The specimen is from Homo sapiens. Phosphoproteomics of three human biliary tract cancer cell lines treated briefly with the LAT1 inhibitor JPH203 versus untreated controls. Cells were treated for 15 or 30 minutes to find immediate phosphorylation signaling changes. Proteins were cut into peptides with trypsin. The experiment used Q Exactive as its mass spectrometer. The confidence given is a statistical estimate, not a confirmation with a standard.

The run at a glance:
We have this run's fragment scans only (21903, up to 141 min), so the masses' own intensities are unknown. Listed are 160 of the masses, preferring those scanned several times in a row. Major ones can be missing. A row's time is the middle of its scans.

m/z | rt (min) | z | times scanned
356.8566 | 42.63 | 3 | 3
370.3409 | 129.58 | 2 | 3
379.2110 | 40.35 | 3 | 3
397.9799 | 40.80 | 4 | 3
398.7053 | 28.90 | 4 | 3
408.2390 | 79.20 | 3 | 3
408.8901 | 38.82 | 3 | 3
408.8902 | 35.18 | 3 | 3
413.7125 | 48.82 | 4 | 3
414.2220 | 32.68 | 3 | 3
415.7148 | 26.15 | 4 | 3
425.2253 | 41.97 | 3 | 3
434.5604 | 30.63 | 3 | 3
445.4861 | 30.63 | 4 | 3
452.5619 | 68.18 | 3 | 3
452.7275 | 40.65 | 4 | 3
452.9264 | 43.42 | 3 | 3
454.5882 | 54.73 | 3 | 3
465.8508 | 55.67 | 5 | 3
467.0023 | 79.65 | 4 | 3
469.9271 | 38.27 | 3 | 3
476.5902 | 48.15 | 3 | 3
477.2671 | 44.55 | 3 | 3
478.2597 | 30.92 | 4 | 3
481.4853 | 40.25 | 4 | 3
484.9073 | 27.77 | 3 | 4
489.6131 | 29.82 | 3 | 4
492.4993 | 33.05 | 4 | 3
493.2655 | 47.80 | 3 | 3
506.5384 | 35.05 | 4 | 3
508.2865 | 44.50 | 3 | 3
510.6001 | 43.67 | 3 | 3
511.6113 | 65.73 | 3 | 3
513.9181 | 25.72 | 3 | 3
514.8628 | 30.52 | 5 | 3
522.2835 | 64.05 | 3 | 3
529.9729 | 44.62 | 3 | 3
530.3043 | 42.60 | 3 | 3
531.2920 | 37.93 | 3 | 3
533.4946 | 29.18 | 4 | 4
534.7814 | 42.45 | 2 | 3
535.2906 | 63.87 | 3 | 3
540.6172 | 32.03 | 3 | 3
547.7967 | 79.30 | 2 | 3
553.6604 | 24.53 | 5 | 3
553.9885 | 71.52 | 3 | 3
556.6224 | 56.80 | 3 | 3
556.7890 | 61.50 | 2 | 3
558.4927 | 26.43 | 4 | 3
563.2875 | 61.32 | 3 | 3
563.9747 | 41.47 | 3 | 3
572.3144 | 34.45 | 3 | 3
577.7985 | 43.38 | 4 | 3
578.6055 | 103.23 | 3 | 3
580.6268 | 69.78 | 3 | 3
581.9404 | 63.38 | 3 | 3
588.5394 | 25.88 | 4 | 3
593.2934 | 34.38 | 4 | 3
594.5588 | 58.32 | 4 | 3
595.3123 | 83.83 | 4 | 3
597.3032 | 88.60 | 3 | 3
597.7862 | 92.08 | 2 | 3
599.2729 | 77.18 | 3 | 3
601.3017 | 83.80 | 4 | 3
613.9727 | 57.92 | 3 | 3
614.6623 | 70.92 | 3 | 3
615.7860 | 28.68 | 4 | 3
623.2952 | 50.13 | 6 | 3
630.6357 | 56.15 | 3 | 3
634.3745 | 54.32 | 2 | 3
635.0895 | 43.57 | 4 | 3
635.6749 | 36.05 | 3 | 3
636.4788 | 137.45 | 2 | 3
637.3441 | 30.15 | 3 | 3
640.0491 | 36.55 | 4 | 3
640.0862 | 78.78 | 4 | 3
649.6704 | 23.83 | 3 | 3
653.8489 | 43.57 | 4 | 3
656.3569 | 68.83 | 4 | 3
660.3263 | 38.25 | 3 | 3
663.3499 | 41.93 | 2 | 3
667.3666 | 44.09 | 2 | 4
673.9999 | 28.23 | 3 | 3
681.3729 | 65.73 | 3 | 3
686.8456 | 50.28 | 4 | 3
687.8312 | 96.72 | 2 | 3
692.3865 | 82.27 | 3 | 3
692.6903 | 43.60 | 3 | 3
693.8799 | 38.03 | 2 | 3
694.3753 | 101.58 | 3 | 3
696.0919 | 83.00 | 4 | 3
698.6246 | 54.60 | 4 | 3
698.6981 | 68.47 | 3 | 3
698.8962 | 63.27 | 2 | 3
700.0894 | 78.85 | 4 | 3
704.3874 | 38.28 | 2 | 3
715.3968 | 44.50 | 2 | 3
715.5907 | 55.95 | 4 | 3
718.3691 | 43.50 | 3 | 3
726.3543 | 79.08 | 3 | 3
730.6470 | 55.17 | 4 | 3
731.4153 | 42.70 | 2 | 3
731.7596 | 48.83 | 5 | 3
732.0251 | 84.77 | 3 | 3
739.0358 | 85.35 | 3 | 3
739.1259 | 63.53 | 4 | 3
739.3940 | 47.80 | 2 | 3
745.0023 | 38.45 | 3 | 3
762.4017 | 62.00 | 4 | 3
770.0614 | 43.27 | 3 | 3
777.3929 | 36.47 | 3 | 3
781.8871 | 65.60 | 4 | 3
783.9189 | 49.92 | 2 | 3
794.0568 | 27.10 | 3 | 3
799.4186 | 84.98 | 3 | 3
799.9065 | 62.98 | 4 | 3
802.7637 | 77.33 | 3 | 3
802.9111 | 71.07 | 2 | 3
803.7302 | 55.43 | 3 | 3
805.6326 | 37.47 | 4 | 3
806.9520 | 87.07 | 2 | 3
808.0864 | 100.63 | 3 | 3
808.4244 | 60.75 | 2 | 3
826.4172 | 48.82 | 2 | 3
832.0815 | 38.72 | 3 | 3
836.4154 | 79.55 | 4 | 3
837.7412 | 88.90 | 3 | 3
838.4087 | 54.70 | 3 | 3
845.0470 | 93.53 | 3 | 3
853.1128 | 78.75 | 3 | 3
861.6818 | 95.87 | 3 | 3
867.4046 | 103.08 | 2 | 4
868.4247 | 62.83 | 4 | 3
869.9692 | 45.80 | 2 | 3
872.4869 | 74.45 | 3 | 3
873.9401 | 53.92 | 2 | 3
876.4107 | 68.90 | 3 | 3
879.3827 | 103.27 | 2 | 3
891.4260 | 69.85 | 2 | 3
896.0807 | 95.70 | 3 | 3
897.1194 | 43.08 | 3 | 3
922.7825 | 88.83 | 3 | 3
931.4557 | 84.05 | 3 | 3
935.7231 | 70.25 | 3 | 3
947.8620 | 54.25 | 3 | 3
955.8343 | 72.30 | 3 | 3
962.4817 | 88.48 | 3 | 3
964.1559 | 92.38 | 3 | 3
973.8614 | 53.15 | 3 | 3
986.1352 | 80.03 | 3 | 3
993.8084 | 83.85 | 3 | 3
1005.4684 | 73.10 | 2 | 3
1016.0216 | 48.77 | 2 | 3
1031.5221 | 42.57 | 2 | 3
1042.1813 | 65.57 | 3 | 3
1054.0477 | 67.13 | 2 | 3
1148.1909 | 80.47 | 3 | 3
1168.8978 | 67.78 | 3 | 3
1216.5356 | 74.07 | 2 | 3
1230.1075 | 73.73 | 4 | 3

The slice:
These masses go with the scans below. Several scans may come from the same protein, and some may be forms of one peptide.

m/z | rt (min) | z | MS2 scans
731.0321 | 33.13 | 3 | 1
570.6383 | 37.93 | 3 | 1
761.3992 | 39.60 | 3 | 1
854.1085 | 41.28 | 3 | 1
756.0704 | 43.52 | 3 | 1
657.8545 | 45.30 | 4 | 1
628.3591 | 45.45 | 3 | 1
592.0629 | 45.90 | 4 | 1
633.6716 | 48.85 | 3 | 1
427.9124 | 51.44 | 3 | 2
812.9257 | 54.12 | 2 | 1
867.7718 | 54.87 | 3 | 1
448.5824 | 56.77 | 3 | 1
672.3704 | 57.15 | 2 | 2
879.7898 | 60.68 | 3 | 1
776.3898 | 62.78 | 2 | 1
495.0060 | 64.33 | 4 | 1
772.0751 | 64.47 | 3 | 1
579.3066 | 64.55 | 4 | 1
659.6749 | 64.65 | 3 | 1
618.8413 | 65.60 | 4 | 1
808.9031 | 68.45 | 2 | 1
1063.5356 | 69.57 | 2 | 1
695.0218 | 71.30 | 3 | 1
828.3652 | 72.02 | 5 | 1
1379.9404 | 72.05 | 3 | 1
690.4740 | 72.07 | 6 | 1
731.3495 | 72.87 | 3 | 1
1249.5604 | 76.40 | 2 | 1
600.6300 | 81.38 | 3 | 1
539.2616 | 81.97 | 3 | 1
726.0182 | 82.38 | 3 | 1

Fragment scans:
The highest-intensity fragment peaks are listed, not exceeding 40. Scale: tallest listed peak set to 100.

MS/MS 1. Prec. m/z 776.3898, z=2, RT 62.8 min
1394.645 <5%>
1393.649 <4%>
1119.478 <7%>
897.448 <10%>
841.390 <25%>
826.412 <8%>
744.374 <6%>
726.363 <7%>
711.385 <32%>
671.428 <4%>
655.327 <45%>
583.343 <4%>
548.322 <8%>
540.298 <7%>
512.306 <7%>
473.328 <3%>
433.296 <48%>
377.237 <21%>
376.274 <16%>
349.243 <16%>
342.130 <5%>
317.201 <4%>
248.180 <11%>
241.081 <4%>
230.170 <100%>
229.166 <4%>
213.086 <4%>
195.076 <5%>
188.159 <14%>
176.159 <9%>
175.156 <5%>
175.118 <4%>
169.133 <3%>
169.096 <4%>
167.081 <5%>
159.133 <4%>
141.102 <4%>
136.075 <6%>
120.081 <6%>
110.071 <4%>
Call: (+229.16)-FYDAN(+0.98)YDGK(+229.16)
Match probability: 99%
Also possible: n/a
Ion assignments: {"tag ion": 230.170, "y2+": 433.296, "b3+": 655.327, "y4+": 711.385, "b5+": 841.390, "b1+": 377.237, "a1+": 349.243, "y1+": 376.274, "y6+": 897.448, "y3+": 548.322, "y5+": 826.412, "b2+": 540.298, "a2+": 512.306, "b7+": 1119.478, "b4+": 726.363, "immonium Y": 136.075, "immonium F": 120.081}

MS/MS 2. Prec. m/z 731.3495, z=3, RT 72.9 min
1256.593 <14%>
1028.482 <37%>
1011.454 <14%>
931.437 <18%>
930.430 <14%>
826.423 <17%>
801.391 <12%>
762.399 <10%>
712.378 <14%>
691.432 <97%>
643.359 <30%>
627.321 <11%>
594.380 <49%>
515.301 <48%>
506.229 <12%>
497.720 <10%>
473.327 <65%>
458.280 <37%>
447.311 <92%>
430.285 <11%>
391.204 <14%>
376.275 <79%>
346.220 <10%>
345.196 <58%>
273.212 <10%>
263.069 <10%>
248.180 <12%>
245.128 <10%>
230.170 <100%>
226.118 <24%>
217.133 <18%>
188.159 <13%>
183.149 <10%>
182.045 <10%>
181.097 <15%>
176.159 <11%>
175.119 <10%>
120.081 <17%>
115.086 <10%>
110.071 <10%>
Call: (+229.16)-DLGQS(+79.97)NSDLDM(+15.99)PFAK(+229.16)
Match probability: 85%
Also possible: (+229.16)-DLGQSNS(+79.97)DLDM(+15.99)PFAK(+229.16) - 10%
Ion assignments, taking the likeliest candidate: {"tag ion": 230.170, "y4+": 691.432, "y2+": 447.311, "y1+": 376.275, "b1+": 345.196, "y3+": 594.380, "b3+": 515.301, "b2+": 458.280, "b8-H3PO4+": 1028.482, "b4+": 643.359, "int(PF-CO)": 217.133, "b6-H3PO4+": 826.423, "immonium F": 120.081, "b10-H3PO4+": 1256.593, "b5-H3PO4+": 712.378, "a2+": 430.285, "int(DM(+15.99))": 263.069, "y4++": 346.220, "int(PF)": 245.128}

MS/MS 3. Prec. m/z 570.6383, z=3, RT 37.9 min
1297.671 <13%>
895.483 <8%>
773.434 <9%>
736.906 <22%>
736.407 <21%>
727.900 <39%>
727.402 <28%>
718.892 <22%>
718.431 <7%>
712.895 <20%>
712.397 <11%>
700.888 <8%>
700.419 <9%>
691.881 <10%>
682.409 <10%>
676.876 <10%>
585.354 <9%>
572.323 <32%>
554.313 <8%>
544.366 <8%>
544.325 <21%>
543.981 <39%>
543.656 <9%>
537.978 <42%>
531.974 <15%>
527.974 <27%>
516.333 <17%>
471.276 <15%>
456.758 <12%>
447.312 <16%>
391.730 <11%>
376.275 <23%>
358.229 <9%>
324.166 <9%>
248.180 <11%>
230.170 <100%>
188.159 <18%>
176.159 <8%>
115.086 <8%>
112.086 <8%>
Call: (+229.16)-PGSTPSRPSS(+79.97)AK(+229.16)
Match probability: 90%
Also possible: (+229.16)-PGSTPSRPS(+79.97)SAK(+229.16) - 5%
Ion assignments, taking the likeliest candidate: {"tag ion": 230.170, "precursor-H3PO4+++": 537.978, "b4+": 572.323, "y1+": 376.275, "a4+": 544.325, "y3-H3PO4+": 516.333, "y2+": 447.312, "b3+": 471.276, "b7++": 456.758, "y5-H3PO4+": 700.419, "b4-H2O+": 554.313, "immonium R-NH3": 112.086, "b7-NH3+": 895.483}

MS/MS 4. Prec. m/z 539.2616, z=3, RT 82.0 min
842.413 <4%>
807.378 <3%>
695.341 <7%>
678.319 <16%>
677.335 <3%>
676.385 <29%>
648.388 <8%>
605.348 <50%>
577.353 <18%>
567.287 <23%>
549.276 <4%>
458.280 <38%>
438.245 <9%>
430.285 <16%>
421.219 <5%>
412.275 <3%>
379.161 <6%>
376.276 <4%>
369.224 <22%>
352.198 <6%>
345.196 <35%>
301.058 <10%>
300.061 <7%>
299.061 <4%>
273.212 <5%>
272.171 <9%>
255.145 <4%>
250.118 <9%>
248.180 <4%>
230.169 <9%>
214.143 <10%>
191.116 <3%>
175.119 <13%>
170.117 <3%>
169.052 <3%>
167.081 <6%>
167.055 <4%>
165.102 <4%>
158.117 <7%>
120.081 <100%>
Call: (+229.16)-DLFAFQES(+79.97)PPR
Match probability: 99%
Also possible: n/a
Ion assignments: {"immonium F": 120.081, "b3+": 605.348, "b2+": 458.280, "b1+": 345.196, "b4+": 676.385, "y5-H3PO4+": 567.287, "y3+": 369.224, "a3+": 577.353, "a2+": 430.285, "y1+": 175.119, "tag ion": 230.169, "y2+": 272.171, "y4-H3PO4+": 438.245, "a4+": 648.388, "y6-H3PO4+": 695.341, "y3-NH3+": 352.198, "y2-NH3+": 255.145, "y7-H3PO4+": 842.413}

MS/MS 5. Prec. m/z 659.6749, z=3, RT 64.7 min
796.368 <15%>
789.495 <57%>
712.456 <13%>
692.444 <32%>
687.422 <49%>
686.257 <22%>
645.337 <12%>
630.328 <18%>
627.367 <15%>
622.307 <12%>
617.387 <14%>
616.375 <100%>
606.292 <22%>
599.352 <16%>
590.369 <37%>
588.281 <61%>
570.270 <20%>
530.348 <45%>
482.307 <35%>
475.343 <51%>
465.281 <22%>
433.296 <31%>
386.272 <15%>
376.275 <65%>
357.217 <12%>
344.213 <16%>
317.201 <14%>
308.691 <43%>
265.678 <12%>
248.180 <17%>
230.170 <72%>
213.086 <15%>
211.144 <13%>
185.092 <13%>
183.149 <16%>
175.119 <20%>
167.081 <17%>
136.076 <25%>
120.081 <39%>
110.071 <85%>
Call: (+229.16)-RFT(+79.97)PPSTALS(+79.97)PGK(+229.16)
Match probability: 80%
Also possible: (+229.16)-RFT(+79.97)PPST(+79.97)ALSPGK(+229.16) - 10%; (+229.16)-RFT(+79.97)PPS(+79.97)TALSPGK(+229.16) - 5%
Ion assignments, taking the likeliest candidate: {"b3-H3PO4+": 616.375, "tag ion": 230.170, "y1+": 376.275, "y3+": 530.348, "b3-H3PO4++": 308.691, "immonium F": 120.081, "y2+": 433.296, "b1+": 386.272, "y12++": 796.368, "y5-H3PO4+": 712.456, "y3++": 265.678, "b4-H3PO4++": 357.217}

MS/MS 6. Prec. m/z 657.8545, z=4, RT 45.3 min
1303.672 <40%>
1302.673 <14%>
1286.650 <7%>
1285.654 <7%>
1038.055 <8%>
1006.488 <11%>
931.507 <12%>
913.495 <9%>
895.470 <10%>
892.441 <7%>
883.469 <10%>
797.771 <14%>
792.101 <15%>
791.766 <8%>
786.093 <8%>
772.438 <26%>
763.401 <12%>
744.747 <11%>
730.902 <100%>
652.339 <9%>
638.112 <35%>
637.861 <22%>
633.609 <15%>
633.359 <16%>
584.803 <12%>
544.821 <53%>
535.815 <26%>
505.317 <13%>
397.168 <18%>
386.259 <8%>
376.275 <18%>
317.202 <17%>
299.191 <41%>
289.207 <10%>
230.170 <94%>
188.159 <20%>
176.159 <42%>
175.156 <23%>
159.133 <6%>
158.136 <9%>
Call: (+229.16)-S(+79.97)PTK(+229.16)TDPK(+229.16)NEEEEK(+229.16)
Match probability: 90%
Also possible: n/a
Ion assignments: {"y8++": 730.902, "tag ion": 230.170, "int(PTK(+229.16)TD)": 772.438, "b6-H3PO4++": 535.815, "b1+": 397.168, "y1+": 376.275, "precursor-H3PO4++++": 633.359, "precursor-H3PO4++++ M+1": 633.609, "y2+": 505.317, "b6++": 584.803, "y4+": 763.401, "y6+": 1006.488, "y13+++": 744.747, "y5+": 892.441}

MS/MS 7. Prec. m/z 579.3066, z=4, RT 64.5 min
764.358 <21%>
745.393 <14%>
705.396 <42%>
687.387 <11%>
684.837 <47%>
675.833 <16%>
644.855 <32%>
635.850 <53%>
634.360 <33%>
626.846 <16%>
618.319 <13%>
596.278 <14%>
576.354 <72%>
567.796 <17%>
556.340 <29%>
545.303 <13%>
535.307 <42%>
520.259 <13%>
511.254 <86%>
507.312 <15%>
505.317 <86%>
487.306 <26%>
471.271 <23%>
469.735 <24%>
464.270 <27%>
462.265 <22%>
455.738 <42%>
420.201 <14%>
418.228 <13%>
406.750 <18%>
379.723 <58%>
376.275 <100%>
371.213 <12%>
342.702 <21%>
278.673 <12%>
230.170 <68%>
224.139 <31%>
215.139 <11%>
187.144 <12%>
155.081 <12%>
Call: (+229.16)-RS(+79.97)TQGVTLTDLQEAEK(+229.16)
Match probability: 50%
Also possible: (+229.16)-RST(+79.97)QGVTLTDLQEAEK(+229.16) - 45%
Ion assignments, taking the likeliest candidate: {"y1+": 376.275, "b7-H2O++": 511.254, "y2+": 505.317, "y3+": 576.354, "tag ion": 230.170, "b10-H3PO4++": 635.850, "b10++": 684.837, "y4+": 705.396, "b3-H3PO4+": 556.340, "y2-H2O+": 487.306, "b6++": 469.735, "b7-H3PO4++": 471.271, "b4-H3PO4++": 342.702, "b4-H2O+": 764.358, "b8-H2O++": 567.796, "b10-H2O++": 675.833, "b5++": 420.201, "b7++": 520.259, "b9-H2O++": 618.319, "b5-H3PO4++": 371.213, "b3-H3PO4++": 278.673, "int(TL-CO)": 187.144, "y4-H2O+": 687.387, "int(TL)": 215.139}

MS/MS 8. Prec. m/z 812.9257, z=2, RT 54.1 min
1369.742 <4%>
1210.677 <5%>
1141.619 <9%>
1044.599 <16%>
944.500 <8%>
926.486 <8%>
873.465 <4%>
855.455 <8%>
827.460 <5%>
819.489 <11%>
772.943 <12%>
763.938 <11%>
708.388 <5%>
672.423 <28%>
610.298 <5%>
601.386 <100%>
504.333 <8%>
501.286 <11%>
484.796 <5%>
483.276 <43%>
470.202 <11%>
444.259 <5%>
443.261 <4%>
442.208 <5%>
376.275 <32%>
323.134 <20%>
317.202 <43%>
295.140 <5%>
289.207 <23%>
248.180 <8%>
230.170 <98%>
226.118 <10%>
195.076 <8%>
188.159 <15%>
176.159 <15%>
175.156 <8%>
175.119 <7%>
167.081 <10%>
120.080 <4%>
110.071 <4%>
Call: (+229.16)-SPS(+79.97)PQFAPQK(+229.16)
Match probability: 99%
Also possible: n/a
Ion assignments: {"y3+": 601.386, "tag ion": 230.170, "b3-H3PO4+": 483.276, "b1+": 317.202, "y1+": 376.275, "y4+": 672.423, "a1+": 289.207, "y7+": 1044.599, "y5+": 819.489, "precursor-H3PO4++": 763.938, "int(PQ)": 226.118, "b6-H3PO4+": 855.455, "b7-H3PO4+": 926.486, "y2+": 504.333, "b5-H3PO4+": 708.388, "y9-H3PO4+": 1210.677, "immonium F": 120.080}

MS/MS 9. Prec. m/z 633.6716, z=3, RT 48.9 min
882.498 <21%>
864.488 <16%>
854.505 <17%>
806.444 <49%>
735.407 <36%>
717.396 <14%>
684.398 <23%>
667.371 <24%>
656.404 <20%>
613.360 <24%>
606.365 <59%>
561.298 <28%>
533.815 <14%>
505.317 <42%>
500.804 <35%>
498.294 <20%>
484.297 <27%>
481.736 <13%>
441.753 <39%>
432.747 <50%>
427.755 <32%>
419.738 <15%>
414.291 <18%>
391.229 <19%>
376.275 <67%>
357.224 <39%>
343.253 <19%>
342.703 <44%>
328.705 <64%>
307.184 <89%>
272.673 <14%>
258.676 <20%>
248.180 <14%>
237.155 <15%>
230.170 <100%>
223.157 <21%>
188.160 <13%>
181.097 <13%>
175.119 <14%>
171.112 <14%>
Call: (+229.16)-RSAS(+79.97)APTLAETEK(+229.16)
Match probability: 99%
Also possible: n/a
Ion assignments: {"tag ion": 230.170, "b4-H3PO4++": 307.184, "y1+": 376.275, "y3+": 606.365, "y5+": 806.444, "b5-H3PO4++": 342.703, "y2+": 505.317, "b7-H3PO4++": 441.753, "y4+": 735.407, "b4-H3PO4+": 613.360, "b5-H3PO4+": 684.398, "b7-H3PO4+": 882.498, "b8-H3PO4++": 498.294, "b6-H3PO4++": 391.229, "b2++": 237.155, "b3++": 272.673, "y4-H2O+": 717.396, "b9-H3PO4++": 533.815, "b7-H2O++": 481.736}

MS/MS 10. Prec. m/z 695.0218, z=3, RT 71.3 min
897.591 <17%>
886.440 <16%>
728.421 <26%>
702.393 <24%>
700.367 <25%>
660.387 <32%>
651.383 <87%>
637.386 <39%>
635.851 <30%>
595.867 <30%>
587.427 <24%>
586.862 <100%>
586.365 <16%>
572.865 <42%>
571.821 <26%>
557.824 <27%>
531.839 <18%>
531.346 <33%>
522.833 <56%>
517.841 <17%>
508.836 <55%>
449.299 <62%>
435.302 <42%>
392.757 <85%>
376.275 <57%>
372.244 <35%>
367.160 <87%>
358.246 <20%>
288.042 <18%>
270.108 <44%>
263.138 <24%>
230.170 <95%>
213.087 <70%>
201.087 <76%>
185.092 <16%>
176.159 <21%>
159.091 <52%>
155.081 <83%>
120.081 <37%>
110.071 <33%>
Call: (+229.16)-K(+229.16)QS(+79.97)LFQEPGPDVEA
Match probability: 99%
Also possible: n/a
Ion assignments: {"b6-H3PO4++": 586.862, "tag ion": 230.170, "int(PGPD)": 367.160, "b7-H3PO4++": 651.383, "b3-H3PO4++": 392.757, "y2-H2O+": 201.087, "b4-H3PO4++": 449.299, "b5-H3PO4++": 522.833, "int(GPD)": 270.108, "immonium F": 120.081, "b6++": 635.851, "b5++": 571.821, "b9-H3PO4++": 728.421, "b7++": 700.367, "b1+": 587.427, "b2++": 358.246, "b4-H3PO4+": 897.591}

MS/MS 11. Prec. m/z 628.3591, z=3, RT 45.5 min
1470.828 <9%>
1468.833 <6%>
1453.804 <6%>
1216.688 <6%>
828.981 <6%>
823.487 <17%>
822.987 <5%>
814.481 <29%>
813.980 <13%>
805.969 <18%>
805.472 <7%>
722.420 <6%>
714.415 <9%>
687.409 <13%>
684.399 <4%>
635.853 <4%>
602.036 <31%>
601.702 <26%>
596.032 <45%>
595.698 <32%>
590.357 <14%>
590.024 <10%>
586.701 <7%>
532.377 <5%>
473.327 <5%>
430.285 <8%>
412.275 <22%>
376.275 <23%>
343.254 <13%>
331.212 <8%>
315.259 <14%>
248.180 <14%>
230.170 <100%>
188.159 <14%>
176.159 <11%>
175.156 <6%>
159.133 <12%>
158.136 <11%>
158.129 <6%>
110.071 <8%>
Call: (+229.16)-IS(+79.97)PK(+229.16)EEERK(+229.16)
Match probability: 99%
Also possible: n/a
Ion assignments: {"tag ion": 230.170, "precursor-H3PO4+++ M+1": 596.032, "precursor-H3PO4+++": 595.698, "y1+": 376.275, "b2-H3PO4+": 412.275, "a1+": 315.259, "y7++": 687.409, "b1+": 343.254, "y3++": 331.212, "y2+": 532.377}

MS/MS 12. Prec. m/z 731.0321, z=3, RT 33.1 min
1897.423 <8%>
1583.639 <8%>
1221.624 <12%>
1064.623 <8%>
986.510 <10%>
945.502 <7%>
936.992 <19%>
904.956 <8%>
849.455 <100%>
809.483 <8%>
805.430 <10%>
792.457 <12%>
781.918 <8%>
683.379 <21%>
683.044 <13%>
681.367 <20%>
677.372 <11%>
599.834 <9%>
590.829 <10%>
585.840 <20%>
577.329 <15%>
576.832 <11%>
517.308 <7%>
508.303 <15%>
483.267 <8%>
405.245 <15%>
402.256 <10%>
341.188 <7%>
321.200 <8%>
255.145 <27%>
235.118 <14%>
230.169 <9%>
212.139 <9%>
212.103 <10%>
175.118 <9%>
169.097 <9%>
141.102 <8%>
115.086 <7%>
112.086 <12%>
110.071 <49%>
Call: (+229.16)-TAM(+15.99)RVS(+79.97)PHHPAPTPNPR
Match probability: 80%
Also possible: (+229.16)-T(+79.97)AM(+15.99)RVSPHHPAPTPNPR - 5%
Ion assignments, taking the likeliest candidate: {"y8+": 849.455, "immonium H": 110.071, "y2-NH3+": 255.145, "y6+": 681.367, "int(PH)": 235.118, "immonium R-NH3": 112.086, "int(PN)": 212.103, "y9+": 986.510, "b2+": 402.256, "tag ion": 230.169, "y1+": 175.118, "int(PA)": 169.097, "int(PA-CO)": 141.102, "y4+": 483.267, "y6++": 341.188}

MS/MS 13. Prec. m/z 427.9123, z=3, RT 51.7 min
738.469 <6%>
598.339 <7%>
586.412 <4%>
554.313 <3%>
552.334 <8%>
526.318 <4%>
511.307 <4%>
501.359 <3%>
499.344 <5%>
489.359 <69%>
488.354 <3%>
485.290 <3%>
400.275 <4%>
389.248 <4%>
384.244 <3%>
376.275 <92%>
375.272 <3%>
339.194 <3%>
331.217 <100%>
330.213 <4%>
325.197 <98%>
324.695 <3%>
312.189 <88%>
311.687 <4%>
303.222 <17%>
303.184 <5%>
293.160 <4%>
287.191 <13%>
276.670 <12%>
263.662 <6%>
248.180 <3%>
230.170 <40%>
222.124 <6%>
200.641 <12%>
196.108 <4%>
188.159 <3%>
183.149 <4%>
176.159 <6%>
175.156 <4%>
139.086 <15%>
Call: (+229.16)-TPT(+79.97)SPIK(+229.16)
Match probability: 45%
Also possible: (+229.16)-TPTS(+79.97)PLK(+229.16) - 35%; (+229.16)-TPT(+79.97)SPLK(+229.16) - 15%
Ion assignments, taking the likeliest candidate: {"b1+": 331.217, "y1+": 376.275, "y2+": 489.359, "tag ion": 230.170, "a1+": 303.222, "b4-H3PO4+": 598.339, "y3+": 586.412, "b3-H3PO4+": 511.307, "a2+": 400.275}

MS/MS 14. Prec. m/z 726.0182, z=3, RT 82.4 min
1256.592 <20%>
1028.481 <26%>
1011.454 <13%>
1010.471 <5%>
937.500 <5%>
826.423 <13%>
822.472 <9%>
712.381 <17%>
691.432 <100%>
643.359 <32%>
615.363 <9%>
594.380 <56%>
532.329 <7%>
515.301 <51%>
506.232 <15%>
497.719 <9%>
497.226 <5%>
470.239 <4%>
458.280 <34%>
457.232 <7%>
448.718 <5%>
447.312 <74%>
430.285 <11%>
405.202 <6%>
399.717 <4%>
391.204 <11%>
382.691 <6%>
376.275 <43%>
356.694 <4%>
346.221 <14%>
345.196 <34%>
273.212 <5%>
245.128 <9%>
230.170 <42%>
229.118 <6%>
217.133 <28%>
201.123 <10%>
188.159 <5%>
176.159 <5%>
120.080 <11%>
Compared with scan 2, this peptide measures about 15.99 Da lighter. The peaks in common include scan 2's b2+, b3+, b4+, y1+, y2+, y3+, y4+ and y4++.
Call: (+229.16)-DLGQS(+79.97)NSDLDMPFAK(+229.16)
Match probability: 95%
Also possible: n/a
Ion assignments: {"y4+": 691.432, "y2+": 447.312, "y3+": 594.380, "b3+": 515.301, "y1+": 376.275, "tag ion": 230.170, "b2+": 458.280, "b1+": 345.196, "b4+": 643.359, "int(PF-CO)": 217.133, "b8-H3PO4+": 1028.481, "b10-H3PO4+": 1256.592, "b5-H3PO4+": 712.381, "y4++": 346.221, "b6-H3PO4+": 826.423, "immonium F": 120.080, "a2+": 430.285, "int(DL-CO)": 201.123, "y5+": 822.472, "int(PF)": 245.128, "a4+": 615.363, "int(DL)": 229.118, "y6+": 937.500}

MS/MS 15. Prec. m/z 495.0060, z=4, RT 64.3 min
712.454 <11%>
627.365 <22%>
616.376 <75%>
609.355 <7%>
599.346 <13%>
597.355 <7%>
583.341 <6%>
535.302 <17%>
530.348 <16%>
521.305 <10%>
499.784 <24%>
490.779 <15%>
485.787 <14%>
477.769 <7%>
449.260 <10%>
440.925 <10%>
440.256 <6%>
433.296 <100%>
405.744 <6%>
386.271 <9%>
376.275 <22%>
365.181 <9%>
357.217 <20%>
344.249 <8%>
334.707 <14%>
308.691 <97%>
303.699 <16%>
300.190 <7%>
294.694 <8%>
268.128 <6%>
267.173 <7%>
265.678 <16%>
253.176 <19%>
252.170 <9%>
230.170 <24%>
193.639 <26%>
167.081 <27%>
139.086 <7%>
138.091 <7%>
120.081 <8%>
Call: (+229.16)-RFT(+79.97)PPSTALS(+79.97)PGK(+229.16)
Match probability: 99%
Also possible: n/a
Ion assignments: {"y2+": 433.296, "b3-H3PO4++": 308.691, "b3-H3PO4+": 616.376, "b1++": 193.639, "tag ion": 230.170, "b7-H3PO4++": 499.784, "y1+": 376.275, "b4-H3PO4++": 357.217, "b8-H3PO4++": 535.302, "y3+": 530.348, "y3++": 265.678, "y5-H3PO4+": 712.454, "b6-H3PO4++": 449.260, "b1+": 386.271, "immonium F": 120.081, "y4-H3PO4++": 300.190, "b2++": 267.173, "b5-H3PO4++": 405.744, "y10-H3PO4++": 583.341}

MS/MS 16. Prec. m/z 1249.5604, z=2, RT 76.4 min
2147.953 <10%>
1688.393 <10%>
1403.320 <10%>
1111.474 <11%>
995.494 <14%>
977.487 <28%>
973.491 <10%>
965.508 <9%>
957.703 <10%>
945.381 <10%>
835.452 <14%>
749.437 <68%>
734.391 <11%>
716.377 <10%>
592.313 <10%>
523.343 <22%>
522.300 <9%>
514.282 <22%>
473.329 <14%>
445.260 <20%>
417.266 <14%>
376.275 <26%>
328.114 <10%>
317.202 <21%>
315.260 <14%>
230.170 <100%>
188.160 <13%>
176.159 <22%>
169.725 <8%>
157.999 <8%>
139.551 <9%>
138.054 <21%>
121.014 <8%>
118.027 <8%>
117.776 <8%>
Call: (+229.16)-SQS(+79.97)TTFNPDDMSEPEFK(+229.16)
Match probability: 70%
Also possible: (+229.16)-SQSTTFNPDDMS(+79.97)EPEFK(+229.16) - 10%; (+229.16)-SQSTT(+79.97)FNPDDMSEPEFK(+229.16) - 10%; (+229.16)-SQST(+79.97)TFNPDDMSEPEFK(+229.16) - 10%
Ion assignments, taking the likeliest candidate: {"tag ion": 230.170, "y4+": 749.437, "b7-H3PO4+": 977.487, "y1+": 376.275, "y2+": 523.343, "b3-H3PO4+": 514.282, "b1+": 317.202, "b2+": 445.260, "a2+": 417.266, "b5-H3PO4+": 716.377, "int(PDD)": 328.114, "y6+": 965.508}

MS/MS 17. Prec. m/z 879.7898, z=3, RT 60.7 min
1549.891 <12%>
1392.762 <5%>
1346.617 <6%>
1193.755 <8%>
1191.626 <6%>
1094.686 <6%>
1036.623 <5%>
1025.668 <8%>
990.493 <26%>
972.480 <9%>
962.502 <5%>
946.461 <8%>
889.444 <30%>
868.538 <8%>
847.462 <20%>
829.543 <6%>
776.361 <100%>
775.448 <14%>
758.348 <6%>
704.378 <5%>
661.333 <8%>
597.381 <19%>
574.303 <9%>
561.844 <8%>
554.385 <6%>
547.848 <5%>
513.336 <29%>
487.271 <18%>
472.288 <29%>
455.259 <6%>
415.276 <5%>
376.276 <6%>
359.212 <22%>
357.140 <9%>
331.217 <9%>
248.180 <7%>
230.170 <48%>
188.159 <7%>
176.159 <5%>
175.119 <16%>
Call: (+229.16)-EQSSDLTPSGDVS(+79.97)PVK(+229.16)PLSR
Match probability: 99%
Also possible: n/a
Ion assignments: {"b5+": 776.361, "tag ion": 230.170, "b6+": 889.444, "y4+": 472.288, "y7++": 513.336, "b7+": 990.493, "b1+": 359.212, "y9-H3PO4++": 597.381, "b2+": 487.271, "y1+": 175.119, "y13-H3PO4++": 775.448, "y13-H3PO4+": 1549.891, "int(PSGD)": 357.140, "a1+": 331.217, "b7-H2O+": 972.480, "b3+": 574.303, "y7+": 1025.668, "b4+": 661.333, "y9-H3PO4+": 1193.755, "y4-NH3+": 455.259, "y5+": 829.543, "b11+": 1346.617, "int(PVK(+229.16))": 554.385, "b5-H2O+": 758.348, "y8-H3PO4+": 1094.686, "a7+": 962.502, "y8-H3PO4++": 547.848, "y5++": 415.276}

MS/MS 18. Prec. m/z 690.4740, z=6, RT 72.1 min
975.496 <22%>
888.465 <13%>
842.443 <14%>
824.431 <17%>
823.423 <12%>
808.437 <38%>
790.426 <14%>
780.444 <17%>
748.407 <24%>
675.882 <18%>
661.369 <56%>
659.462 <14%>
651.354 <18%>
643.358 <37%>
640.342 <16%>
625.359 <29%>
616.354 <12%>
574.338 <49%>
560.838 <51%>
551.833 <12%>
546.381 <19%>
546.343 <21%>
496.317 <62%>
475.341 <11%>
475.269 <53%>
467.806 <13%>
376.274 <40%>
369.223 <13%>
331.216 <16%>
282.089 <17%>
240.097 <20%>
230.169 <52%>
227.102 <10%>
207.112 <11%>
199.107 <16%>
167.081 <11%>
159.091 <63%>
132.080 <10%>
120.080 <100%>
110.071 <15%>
Call: (+229.16)-STGVSFWT(+79.97)QDS(+79.97)DENEQEQQSDTEEGSNK(+229.16)K(+229.16)
Match probability: 35%
Also possible: (+229.16)-STGVSFWT(+79.97)QDSDENEQEQQS(+79.97)DTEEGSNK(+229.16)K(+229.16) - 30%; (+229.16)-STGVSFWTQDS(+79.97)DENEQEQQS(+79.97)DTEEGSNK(+229.16)K(+229.16) - 20%
Ion assignments, taking the likeliest candidate: {"immonium F": 120.080, "immonium W": 159.091, "y5++": 496.317, "b5+": 661.369, "b3+": 475.269, "tag ion": 230.169, "y6++": 560.838, "b4+": 574.338, "y1+": 376.274, "b6+": 808.437, "b5-H2O+": 643.358, "y7++": 625.359, "a4+": 546.343, "y8++": 675.882, "a6+": 780.444, "y5+++": 331.216, "b6-H2O+": 790.426, "y4++": 467.806, "y6-H2O++": 551.833, "y7-H2O++": 616.354}

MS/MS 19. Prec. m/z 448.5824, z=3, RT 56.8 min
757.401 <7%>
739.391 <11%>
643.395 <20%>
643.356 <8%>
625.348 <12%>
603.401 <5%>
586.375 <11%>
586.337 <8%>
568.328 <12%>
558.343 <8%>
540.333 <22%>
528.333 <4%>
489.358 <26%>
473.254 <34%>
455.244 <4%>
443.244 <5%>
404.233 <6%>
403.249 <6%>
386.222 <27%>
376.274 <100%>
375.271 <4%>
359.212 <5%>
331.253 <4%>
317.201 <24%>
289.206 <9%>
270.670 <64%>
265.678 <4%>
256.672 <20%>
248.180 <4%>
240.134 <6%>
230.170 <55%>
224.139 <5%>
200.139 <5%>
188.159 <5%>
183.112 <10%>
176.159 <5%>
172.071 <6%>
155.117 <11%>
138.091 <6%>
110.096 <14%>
Call: (+229.16)-SSS(+79.97)LGNLK(+229.16)
Match probability: 90%
Also possible: (+229.16)-SS(+79.97)SLGNLK(+229.16) - 10%
Ion assignments, taking the likeliest candidate: {"y1+": 376.274, "tag ion": 230.170, "b3-H3PO4+": 473.254, "b2-H2O+": 386.222, "y2+": 489.358, "b1+": 317.201, "y4-NH3+": 643.395, "y3-NH3+": 586.375, "a1+": 289.206, "b4-H3PO4+": 586.337, "b5-H3PO4+": 643.356, "b6-H3PO4+": 757.401, "int(GN)": 172.071, "b2+": 404.233, "y3+": 603.401}

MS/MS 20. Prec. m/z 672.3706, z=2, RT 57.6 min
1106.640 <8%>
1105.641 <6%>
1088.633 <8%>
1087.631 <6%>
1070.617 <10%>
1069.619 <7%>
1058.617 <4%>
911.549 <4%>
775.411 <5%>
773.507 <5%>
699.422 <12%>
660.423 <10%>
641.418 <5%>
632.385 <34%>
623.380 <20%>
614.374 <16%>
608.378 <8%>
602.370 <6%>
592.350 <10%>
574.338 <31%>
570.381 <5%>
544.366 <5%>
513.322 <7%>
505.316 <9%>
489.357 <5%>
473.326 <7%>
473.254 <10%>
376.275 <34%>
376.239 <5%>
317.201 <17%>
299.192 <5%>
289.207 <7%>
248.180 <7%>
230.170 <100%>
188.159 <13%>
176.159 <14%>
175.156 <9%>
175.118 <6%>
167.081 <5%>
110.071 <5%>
The same neutral mass as scan 19, in a different charge state. Shared peaks include scan 19's b1+, y1+ and y2+.
Call: (+229.16)-SSS(+79.97)LGNLK(+229.16)
Match probability: 55%
Also possible: (+229.16)-SS(+79.97)SLGNLK(+229.16) - 40%; (+229.16)-S(+79.97)SSLGNLK(+229.16) - 5%
Ion assignments, taking the likeliest candidate: {"tag ion": 230.170, "y1+": 376.275, "precursor-H3PO4++": 623.380, "b1+": 317.201, "b3-H3PO4+": 473.254, "y4+": 660.423, "a1+": 289.207, "y2+": 489.357, "y5+": 773.507, "a2+": 376.239}

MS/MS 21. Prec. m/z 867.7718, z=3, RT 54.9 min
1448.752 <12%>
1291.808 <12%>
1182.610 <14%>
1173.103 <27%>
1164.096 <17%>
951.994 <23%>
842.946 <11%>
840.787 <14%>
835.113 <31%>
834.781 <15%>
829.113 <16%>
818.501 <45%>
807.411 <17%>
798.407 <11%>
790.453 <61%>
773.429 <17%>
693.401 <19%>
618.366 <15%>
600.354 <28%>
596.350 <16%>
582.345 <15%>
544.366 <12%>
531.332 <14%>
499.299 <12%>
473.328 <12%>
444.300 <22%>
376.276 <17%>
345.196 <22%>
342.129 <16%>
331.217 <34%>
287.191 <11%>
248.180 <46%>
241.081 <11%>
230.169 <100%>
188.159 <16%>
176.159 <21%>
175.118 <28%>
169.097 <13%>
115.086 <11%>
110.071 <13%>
Call: unassigned

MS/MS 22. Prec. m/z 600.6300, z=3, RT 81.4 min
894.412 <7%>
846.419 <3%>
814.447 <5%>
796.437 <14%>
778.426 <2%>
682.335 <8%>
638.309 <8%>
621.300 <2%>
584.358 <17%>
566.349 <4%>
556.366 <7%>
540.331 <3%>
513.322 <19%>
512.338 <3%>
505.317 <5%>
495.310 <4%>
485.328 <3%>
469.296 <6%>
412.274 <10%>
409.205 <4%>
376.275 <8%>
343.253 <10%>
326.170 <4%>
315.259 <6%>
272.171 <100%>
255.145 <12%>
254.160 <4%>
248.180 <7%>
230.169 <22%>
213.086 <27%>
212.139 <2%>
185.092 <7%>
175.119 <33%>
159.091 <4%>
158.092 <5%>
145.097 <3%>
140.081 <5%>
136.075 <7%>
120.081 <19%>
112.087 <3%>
Call: (+229.16)-LS(+79.97)TAPDLTAFSDPR
Match probability: 80%
Also possible: (+229.16)-LST(+79.97)APDLTAFSDPR - 15%
Ion assignments, taking the likeliest candidate: {"y2+": 272.171, "y1+": 175.119, "int(PD)": 213.086, "tag ion": 230.169, "b3-H3PO4+": 513.322, "immonium F": 120.081, "b4-H3PO4+": 584.358, "b6-H3PO4+": 796.437, "y2-NH3+": 255.145, "b2-H3PO4+": 412.274, "b1+": 343.253, "b4+": 682.335, "int(PD-CO)": 185.092, "b6+": 894.412, "a1+": 315.259, "y1-NH3+": 158.092, "y2-H2O+": 254.160, "int(PDL)": 326.170, "immonium R-NH3": 112.087, "y5+": 621.300}

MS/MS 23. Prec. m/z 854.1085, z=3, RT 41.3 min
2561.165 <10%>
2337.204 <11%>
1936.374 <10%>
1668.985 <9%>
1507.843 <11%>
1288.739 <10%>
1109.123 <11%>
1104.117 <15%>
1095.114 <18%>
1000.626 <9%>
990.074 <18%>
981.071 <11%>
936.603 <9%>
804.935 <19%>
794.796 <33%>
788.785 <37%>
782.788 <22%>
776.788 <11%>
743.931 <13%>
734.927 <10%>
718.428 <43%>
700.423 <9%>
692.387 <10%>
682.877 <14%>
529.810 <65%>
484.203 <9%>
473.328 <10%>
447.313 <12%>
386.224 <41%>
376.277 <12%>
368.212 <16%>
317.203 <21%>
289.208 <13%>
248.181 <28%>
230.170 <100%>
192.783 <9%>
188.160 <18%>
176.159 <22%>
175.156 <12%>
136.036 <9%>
Call: (+229.16)-SS(+79.97)PAAK(+229.16)PGST(+79.97)PSRPSSAK(+229.16)
Match probability: 60%
Also possible: (+229.16)-SS(+79.97)PAAK(+229.16)PGS(+79.97)TPSRPSSAK(+229.16) - 25%
Ion assignments, taking the likeliest candidate: {"tag ion": 230.170, "y8++": 529.810, "y5+": 718.428, "b2-H3PO4+": 386.224, "b1+": 317.203, "y16-H3PO4++": 990.074, "a1+": 289.208, "y2+": 447.313, "y1+": 376.277, "y5-H2O+": 700.423, "b2+": 484.203}

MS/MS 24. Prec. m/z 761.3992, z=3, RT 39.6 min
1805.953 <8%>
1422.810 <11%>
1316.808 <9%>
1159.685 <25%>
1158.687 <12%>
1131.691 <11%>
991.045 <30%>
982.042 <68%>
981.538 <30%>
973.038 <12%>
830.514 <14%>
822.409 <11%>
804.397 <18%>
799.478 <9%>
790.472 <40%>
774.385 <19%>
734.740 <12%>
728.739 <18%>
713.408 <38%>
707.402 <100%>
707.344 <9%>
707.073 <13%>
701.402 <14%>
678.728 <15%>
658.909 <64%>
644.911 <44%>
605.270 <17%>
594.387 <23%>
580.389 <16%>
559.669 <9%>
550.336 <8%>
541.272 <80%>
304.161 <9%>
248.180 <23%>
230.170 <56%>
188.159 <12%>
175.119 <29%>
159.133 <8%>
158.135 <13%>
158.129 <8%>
Call: (+229.16)-GK(+229.16)GEK(+229.16)EPPS(+79.97)PGM(+15.99)ER
Match probability: 90%
Also possible: n/a
Ion assignments: {"y5-CH4SO+": 541.272, "b6++": 658.909, "tag ion": 230.170, "b9-H3PO4++": 790.472, "y1+": 175.119, "b5++": 594.387, "precursor-H3PO4+++": 728.739, "y5+": 605.270, "b4+": 830.514, "b6+": 1316.808, "y2+": 304.161}

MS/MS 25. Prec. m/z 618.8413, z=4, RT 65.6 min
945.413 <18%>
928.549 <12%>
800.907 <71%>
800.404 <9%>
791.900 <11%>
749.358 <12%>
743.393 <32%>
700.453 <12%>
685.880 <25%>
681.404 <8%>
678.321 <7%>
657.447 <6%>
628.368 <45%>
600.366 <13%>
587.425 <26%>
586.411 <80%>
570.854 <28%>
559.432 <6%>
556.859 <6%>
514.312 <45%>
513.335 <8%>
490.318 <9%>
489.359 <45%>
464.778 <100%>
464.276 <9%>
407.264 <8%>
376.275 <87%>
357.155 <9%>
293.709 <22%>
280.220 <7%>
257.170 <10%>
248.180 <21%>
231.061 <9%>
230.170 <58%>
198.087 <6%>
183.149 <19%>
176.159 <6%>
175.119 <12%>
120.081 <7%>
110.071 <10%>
Call: (+229.16)-K(+229.16)PEDVLDDDDAGSAPLK(+229.16)
Match probability: 99%
Also possible: n/a
Ion assignments: {"b4++": 464.778, "y1+": 376.275, "y3+": 586.411, "b10++": 800.907, "tag ion": 230.170, "b5++": 514.312, "b7++": 628.368, "y2+": 489.359, "b9++": 743.393, "b6++": 570.854, "b1+": 587.425, "b8++": 685.880, "y3++": 293.709, "b4+": 928.549, "b10-H2O++": 791.900, "int(DD)": 231.061, "b3++": 407.264, "y4+": 657.447, "a1+": 559.432}

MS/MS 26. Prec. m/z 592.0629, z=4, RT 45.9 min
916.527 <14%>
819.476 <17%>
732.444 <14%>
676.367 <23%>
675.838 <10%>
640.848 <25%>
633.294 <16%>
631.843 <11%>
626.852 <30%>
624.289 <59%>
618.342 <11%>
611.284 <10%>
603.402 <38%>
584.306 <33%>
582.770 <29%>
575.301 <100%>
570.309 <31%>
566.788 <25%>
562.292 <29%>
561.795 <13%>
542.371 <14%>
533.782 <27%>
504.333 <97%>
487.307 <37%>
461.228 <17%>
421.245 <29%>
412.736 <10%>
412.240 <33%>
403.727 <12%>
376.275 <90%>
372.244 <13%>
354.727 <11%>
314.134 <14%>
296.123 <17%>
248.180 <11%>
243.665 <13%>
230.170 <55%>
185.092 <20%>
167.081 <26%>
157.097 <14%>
Call: (+229.16)-RRPS(+79.97)DENTIAPSEVQK(+229.16)
Match probability: 99%
Also possible: n/a
Ion assignments: {"y2+": 504.333, "y1+": 376.275, "b8-H2O++": 624.289, "tag ion": 230.170, "y3+": 603.402, "y2-NH3+": 487.307, "b5-H3PO4++": 412.240, "b8-H3PO4++": 584.306, "b7++": 582.770, "b7-H3PO4++": 533.782, "int(PS-H2O)": 167.081, "b9-H3PO4++": 640.848, "b10-H3PO4++": 676.367, "int(PS)": 185.092, "b5++": 461.228, "y5+": 819.476, "int(PSE-H2O)": 296.123, "b8++": 633.294, "y4+": 732.444, "b2+": 542.371, "y6+": 916.527, "int(PSE)": 314.134, "int(PS-CO)": 157.097, "b4-H3PO4++": 354.727}

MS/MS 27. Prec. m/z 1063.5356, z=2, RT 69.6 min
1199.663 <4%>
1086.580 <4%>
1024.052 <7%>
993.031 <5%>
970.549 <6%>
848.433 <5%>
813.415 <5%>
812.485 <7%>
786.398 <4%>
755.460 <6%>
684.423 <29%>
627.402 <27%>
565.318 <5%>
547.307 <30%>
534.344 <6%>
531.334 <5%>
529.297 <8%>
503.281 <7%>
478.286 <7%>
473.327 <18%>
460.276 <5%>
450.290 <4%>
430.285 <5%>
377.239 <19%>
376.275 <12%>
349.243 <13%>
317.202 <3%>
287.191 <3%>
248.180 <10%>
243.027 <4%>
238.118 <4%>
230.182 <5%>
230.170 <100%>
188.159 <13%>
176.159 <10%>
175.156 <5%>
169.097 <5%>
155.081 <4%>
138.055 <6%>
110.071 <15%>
Call: (+229.16)-FTSPADLDAS(+79.97)GAGPGPK(+229.16)
Match probability: 85%
Also possible: (+229.16)-FTS(+79.97)PADLDASGAGPGPK(+229.16) - 15%
Ion assignments, taking the likeliest candidate: {"tag ion": 230.170, "b3-H2O+": 547.307, "y5+": 684.423, "y4+": 627.402, "b1+": 377.239, "y2+": 473.327, "a1+": 349.243, "y1+": 376.275, "y7+": 812.485, "b2+": 478.286, "y6+": 755.460, "b2-H2O+": 460.276, "b3+": 565.318, "int(PA)": 169.097, "b6+": 848.433, "a2+": 450.290, "int(GP)": 155.081}

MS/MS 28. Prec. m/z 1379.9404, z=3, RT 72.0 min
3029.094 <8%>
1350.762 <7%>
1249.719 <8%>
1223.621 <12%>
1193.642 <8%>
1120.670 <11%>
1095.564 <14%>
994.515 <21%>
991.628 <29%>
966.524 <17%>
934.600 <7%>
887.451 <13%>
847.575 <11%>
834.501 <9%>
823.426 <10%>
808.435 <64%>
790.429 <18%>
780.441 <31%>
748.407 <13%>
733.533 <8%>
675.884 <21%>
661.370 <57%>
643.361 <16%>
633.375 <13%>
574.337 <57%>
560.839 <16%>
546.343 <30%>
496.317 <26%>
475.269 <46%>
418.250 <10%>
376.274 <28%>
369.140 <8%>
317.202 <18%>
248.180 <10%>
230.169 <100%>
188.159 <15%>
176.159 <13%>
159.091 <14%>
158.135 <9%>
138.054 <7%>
Call: (+229.16)-STGVSFWTQDS(+79.97)DENEQEQQS(+79.97)DTEEGSNK(+229.16)K(+229.16)
Match probability: 98%
Also possible: n/a
Ion assignments: {"tag ion": 230.169, "b6+": 808.435, "b4+": 574.337, "b5+": 661.370, "b3+": 475.269, "a6+": 780.441, "a4+": 546.343, "y5+": 991.628, "y1+": 376.274, "y5++": 496.317, "y8++": 675.884, "b7+": 994.515, "b6-H2O+": 790.429, "b1+": 317.202, "a7+": 966.524, "b5-H2O+": 643.361, "y6++": 560.839, "b8+": 1095.564, "immonium W": 159.091, "a5+": 633.375, "b9+": 1223.621, "y3+": 847.575, "y6+": 1120.670, "b2+": 418.250, "y2+": 733.533, "y7+": 1249.719, "y4+": 934.600, "y8+": 1350.762}

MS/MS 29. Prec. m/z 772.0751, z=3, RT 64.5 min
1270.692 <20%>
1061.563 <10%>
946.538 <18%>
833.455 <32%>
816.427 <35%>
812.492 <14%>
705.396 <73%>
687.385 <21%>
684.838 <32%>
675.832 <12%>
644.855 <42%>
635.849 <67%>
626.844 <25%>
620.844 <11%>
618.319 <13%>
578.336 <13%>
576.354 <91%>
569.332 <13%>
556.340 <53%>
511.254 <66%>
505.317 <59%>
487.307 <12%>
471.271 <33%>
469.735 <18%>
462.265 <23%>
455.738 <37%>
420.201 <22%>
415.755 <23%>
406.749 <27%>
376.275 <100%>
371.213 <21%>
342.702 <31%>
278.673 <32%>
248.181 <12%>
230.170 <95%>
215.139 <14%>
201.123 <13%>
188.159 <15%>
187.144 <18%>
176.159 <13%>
Call: (+229.16)-RST(+79.97)QGVTLTDLQEAEK(+229.16)
Match probability: 60%
Also possible: (+229.16)-RS(+79.97)TQGVTLTDLQEAEK(+229.16) - 40%
Ion assignments, taking the likeliest candidate: {"y1+": 376.275, "tag ion": 230.170, "y3+": 576.354, "y4+": 705.396, "b10-H3PO4++": 635.849, "b7-H2O++": 511.254, "y2+": 505.317, "b3-H3PO4+": 556.340, "y5-NH3+": 816.427, "b7-H3PO4++": 471.271, "y5+": 833.455, "b3-H3PO4++": 278.673, "b10++": 684.838, "b4-H3PO4++": 342.702, "b5++": 420.201, "b5-H3PO4++": 371.213, "y4-H2O+": 687.385, "b10-H3PO4+": 1270.692, "b6++": 469.735, "int(TL-CO)": 187.144, "y6+": 946.538, "int(TL)": 215.139, "int(VT)": 201.123, "b9-H3PO4++": 578.336, "b9-H2O++": 618.319, "y2-H2O+": 487.307, "b10-H2O++": 675.832, "y7+": 1061.563}

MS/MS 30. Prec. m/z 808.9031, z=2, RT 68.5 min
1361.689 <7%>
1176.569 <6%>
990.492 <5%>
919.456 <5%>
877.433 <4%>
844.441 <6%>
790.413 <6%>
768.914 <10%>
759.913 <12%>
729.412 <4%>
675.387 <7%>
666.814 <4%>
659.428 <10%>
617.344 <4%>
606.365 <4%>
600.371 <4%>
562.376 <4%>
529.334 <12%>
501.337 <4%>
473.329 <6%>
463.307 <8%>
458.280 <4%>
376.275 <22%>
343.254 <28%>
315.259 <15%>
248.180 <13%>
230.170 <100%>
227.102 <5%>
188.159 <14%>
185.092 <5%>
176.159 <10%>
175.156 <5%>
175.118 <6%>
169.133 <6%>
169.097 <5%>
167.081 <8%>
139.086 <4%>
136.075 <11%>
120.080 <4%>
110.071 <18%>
Call: (+229.16)-LWAEDS(+79.97)TEK(+229.16)
Match probability: 98%
Also possible: n/a
Ion assignments: {"tag ion": 230.170, "b1+": 343.254, "y1+": 376.275, "a1+": 315.259, "b2+": 529.334, "precursor-H3PO4++": 759.913, "y4-H3PO4+": 675.387, "y8-H3PO4+": 1176.569, "y5-H3PO4+": 790.413, "b5+": 844.441, "y7-H3PO4+": 990.492, "y6-H3PO4+": 919.456, "y3+": 606.365, "b3+": 600.371, "a2+": 501.337, "b4+": 729.412}

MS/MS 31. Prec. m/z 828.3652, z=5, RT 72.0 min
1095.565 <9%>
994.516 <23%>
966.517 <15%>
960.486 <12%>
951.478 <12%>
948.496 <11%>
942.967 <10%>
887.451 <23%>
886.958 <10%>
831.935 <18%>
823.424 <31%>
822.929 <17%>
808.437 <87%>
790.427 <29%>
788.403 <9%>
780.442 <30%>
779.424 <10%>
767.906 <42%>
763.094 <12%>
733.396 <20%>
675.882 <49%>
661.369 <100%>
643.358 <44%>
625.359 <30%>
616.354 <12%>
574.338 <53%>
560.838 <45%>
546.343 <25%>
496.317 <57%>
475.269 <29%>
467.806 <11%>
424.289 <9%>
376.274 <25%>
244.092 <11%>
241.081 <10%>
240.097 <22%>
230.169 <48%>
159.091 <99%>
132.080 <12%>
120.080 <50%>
The same neutral mass as scan 28, at another charge and at about the same time. The peaks in common include that scan's b5+, b6+, b7+, b8+, y1+, y5++, y6++ and y8++.
Call: (+229.16)-STGVSFWTQDS(+79.97)DENEQEQQS(+79.97)DTEEGSNK(+229.16)K(+229.16)
Match probability: 90%
Also possible: (+229.16)-STGVSFWT(+79.97)QDSDENEQEQQS(+79.97)DTEEGSNK(+229.16)K(+229.16) - 5%
Ion assignments, taking the likeliest candidate: {"b5+": 661.369, "immonium W": 159.091, "b6+": 808.437, "y5++": 496.317, "b4+": 574.338, "immonium F": 120.080, "y8++": 675.882, "tag ion": 230.169, "y6++": 560.838, "b5-H2O+": 643.358, "y10-H3PO4++": 767.906, "a6+": 780.442, "y7++": 625.359, "b3+": 475.269, "b6-H2O+": 790.427, "a4+": 546.343, "y1+": 376.274, "b7+": 994.516, "y9++": 733.396, "y11-H3PO4++": 831.935, "a7+": 966.517, "y13-H3PO4++": 960.486, "y7-H2O++": 616.354, "y4++": 467.806, "int(QD)": 244.092, "y3++": 424.289, "b8+": 1095.565}

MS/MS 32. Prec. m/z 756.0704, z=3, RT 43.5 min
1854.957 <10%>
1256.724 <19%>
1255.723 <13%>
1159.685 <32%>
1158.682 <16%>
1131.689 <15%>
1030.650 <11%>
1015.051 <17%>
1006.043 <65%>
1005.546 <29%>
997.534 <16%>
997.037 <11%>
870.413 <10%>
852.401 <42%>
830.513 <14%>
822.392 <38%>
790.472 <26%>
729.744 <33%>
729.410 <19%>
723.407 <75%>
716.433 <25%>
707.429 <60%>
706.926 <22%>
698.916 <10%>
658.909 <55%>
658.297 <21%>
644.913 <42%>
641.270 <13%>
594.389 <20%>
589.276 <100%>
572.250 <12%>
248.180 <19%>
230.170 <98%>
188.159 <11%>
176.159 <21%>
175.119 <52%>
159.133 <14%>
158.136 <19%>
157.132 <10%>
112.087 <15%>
Against scan 24, the neutral mass is about 15.99 Da lighter. The peaks in common include scan 24's b4+, b5++, b6++ and y1+. Moved by the same mass: that scan's y5+ to 589.276.
Call: (+229.16)-GK(+229.16)GEK(+229.16)EPPS(+79.97)PGMER
Match probability: 99%
Also possible: n/a
Ion assignments: {"y5+": 589.276, "tag ion": 230.170, "precursor-H3PO4+++": 723.407, "b6++": 658.909, "y1+": 175.119, "y8-H3PO4+": 852.401, "b9-H3PO4++": 790.472, "y6-H3PO4+": 658.297, "b5++": 594.389, "immonium R-NH3": 112.087, "b4+": 830.513, "y5-NH3+": 572.250}

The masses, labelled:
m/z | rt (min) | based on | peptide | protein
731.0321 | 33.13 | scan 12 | (+229.16)-TAM(+15.99)RVS(+79.97)PHHPAPTPNPR (site uncertain) | RUNX1
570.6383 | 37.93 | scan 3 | (+229.16)-PGSTPSRPSS(+79.97)AK(+229.16) (site uncertain) | MAPRE2
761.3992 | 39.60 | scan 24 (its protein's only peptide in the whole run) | (+229.16)-GK(+229.16)GEK(+229.16)EPPS(+79.97)PGM(+15.99)ER | RRP1 (rests on one peptide)
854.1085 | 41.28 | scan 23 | (+229.16)-SS(+79.97)PAAK(+229.16)PGST(+79.97)PSRPSSAK(+229.16) (site uncertain) | MAPRE2
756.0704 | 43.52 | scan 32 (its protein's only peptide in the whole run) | (+229.16)-GK(+229.16)GEK(+229.16)EPPS(+79.97)PGMER | RRP1 (rests on one peptide)
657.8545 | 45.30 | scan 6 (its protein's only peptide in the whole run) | (+229.16)-S(+79.97)PTK(+229.16)TDPK(+229.16)NEEEEK(+229.16) | ZNF326 (rests on one peptide)
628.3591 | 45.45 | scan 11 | (+229.16)-IS(+79.97)PK(+229.16)EEERK(+229.16) | PPP1R12A
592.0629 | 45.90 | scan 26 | (+229.16)-RRPS(+79.97)DENTIAPSEVQK(+229.16) | PPFIBP1 (or a close relative)
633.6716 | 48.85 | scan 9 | (+229.16)-RSAS(+79.97)APTLAETEK(+229.16) | PPFIBP1
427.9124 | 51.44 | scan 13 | (+229.16)-TPT(+79.97)SPIK(+229.16) (site uncertain) | PPP1R12A (or a close relative)
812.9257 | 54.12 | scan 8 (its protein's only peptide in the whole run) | (+229.16)-SPS(+79.97)PQFAPQK(+229.16) | SHROOM2 (rests on one peptide)
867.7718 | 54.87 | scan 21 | no label | -
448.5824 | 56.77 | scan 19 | (+229.16)-SSS(+79.97)LGNLK(+229.16) (site uncertain) | PPFIBP1 (or a close relative)
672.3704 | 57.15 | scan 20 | (+229.16)-SSS(+79.97)LGNLK(+229.16) (site uncertain) | PPFIBP1 (or a close relative)
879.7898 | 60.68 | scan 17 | (+229.16)-EQSSDLTPSGDVS(+79.97)PVK(+229.16)PLSR | DGCR8
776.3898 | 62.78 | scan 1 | (+229.16)-FYDAN(+0.98)YDGK(+229.16) | MAPRE2
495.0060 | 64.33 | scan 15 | (+229.16)-RFT(+79.97)PPSTALS(+79.97)PGK(+229.16) | RUNX1
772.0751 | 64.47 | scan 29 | (+229.16)-RST(+79.97)QGVTLTDLQEAEK(+229.16) (site uncertain) | PPP1R12A
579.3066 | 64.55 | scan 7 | (+229.16)-RS(+79.97)TQGVTLTDLQEAEK(+229.16) (site uncertain) | PPP1R12A
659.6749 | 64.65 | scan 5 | (+229.16)-RFT(+79.97)PPSTALS(+79.97)PGK(+229.16) (site uncertain) | RUNX1
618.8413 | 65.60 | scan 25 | (+229.16)-K(+229.16)PEDVLDDDDAGSAPLK(+229.16) | BSG
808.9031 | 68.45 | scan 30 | (+229.16)-LWAEDS(+79.97)TEK(+229.16) | PPP1R12A
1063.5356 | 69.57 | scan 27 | (+229.16)-FTSPADLDAS(+79.97)GAGPGPK(+229.16) (site uncertain) | VAV2 (or a close relative)
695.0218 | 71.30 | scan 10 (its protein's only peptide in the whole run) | (+229.16)-K(+229.16)QS(+79.97)LFQEPGPDVEA | DEF8 (rests on one peptide)
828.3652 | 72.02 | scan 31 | (+229.16)-STGVSFWTQDS(+79.97)DENEQEQQS(+79.97)DTEEGSNK(+229.16)K(+229.16) (site uncertain) | PPP1R12A
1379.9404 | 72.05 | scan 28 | (+229.16)-STGVSFWTQDS(+79.97)DENEQEQQS(+79.97)DTEEGSNK(+229.16)K(+229.16) | PPP1R12A
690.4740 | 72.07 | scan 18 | (+229.16)-STGVSFWT(+79.97)QDS(+79.97)DENEQEQQSDTEEGSNK(+229.16)K(+229.16) (site uncertain) | PPP1R12A
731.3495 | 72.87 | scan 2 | (+229.16)-DLGQS(+79.97)NSDLDM(+15.99)PFAK(+229.16) (site uncertain) | PPFIBP1 (or a close relative)
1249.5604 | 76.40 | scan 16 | (+229.16)-SQS(+79.97)TTFNPDDMSEPEFK(+229.16) (site uncertain) | PPFIBP1 (or a close relative)
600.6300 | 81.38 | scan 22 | (+229.16)-LS(+79.97)TAPDLTAFSDPR (site uncertain) | RUNX1
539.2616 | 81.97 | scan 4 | (+229.16)-DLFAFQES(+79.97)PPR | NEK4
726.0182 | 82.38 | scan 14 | (+229.16)-DLGQS(+79.97)NSDLDMPFAK(+229.16) | PPFIBP1 (or a close relative)

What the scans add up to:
- Scans 1, 3 and 23: 3 peptides of Microtubule-associated protein RP/EB family member 2 (MAPRE2, Q15555). These scans cover residues 157-165 and 208-225 of its 327 residues.
- Scans 2, 9, 14, 16, 19, 20 and 26: 5 peptides of Isoform 2 of Liprin-beta-1 (PPFIBP1, Q86W92-2). These scans cover residues 447-454, 531-543, 593-609, 626-640 and 785-800 of its 1005 residues. 4 of the peptides could also come from a close relative.
- Scans 5, 12, 15 and 22: 3 peptides of Runt-related transcription factor 1 (RUNX1, Q01196). These scans cover residues 12-24, 207-223 and 294-307 of its 453 residues.
- Scans 7, 11, 13, 18, 28, 29, 30 and 31: 5 peptides of Protein phosphatase 1 regulatory subunit 12A (PPP1R12A, O14974). These scans cover residues 406-412, 421-429, 613-621, 694-709 and 852-880 of its 1030 residues. 1 of the peptides could also come from a close relative.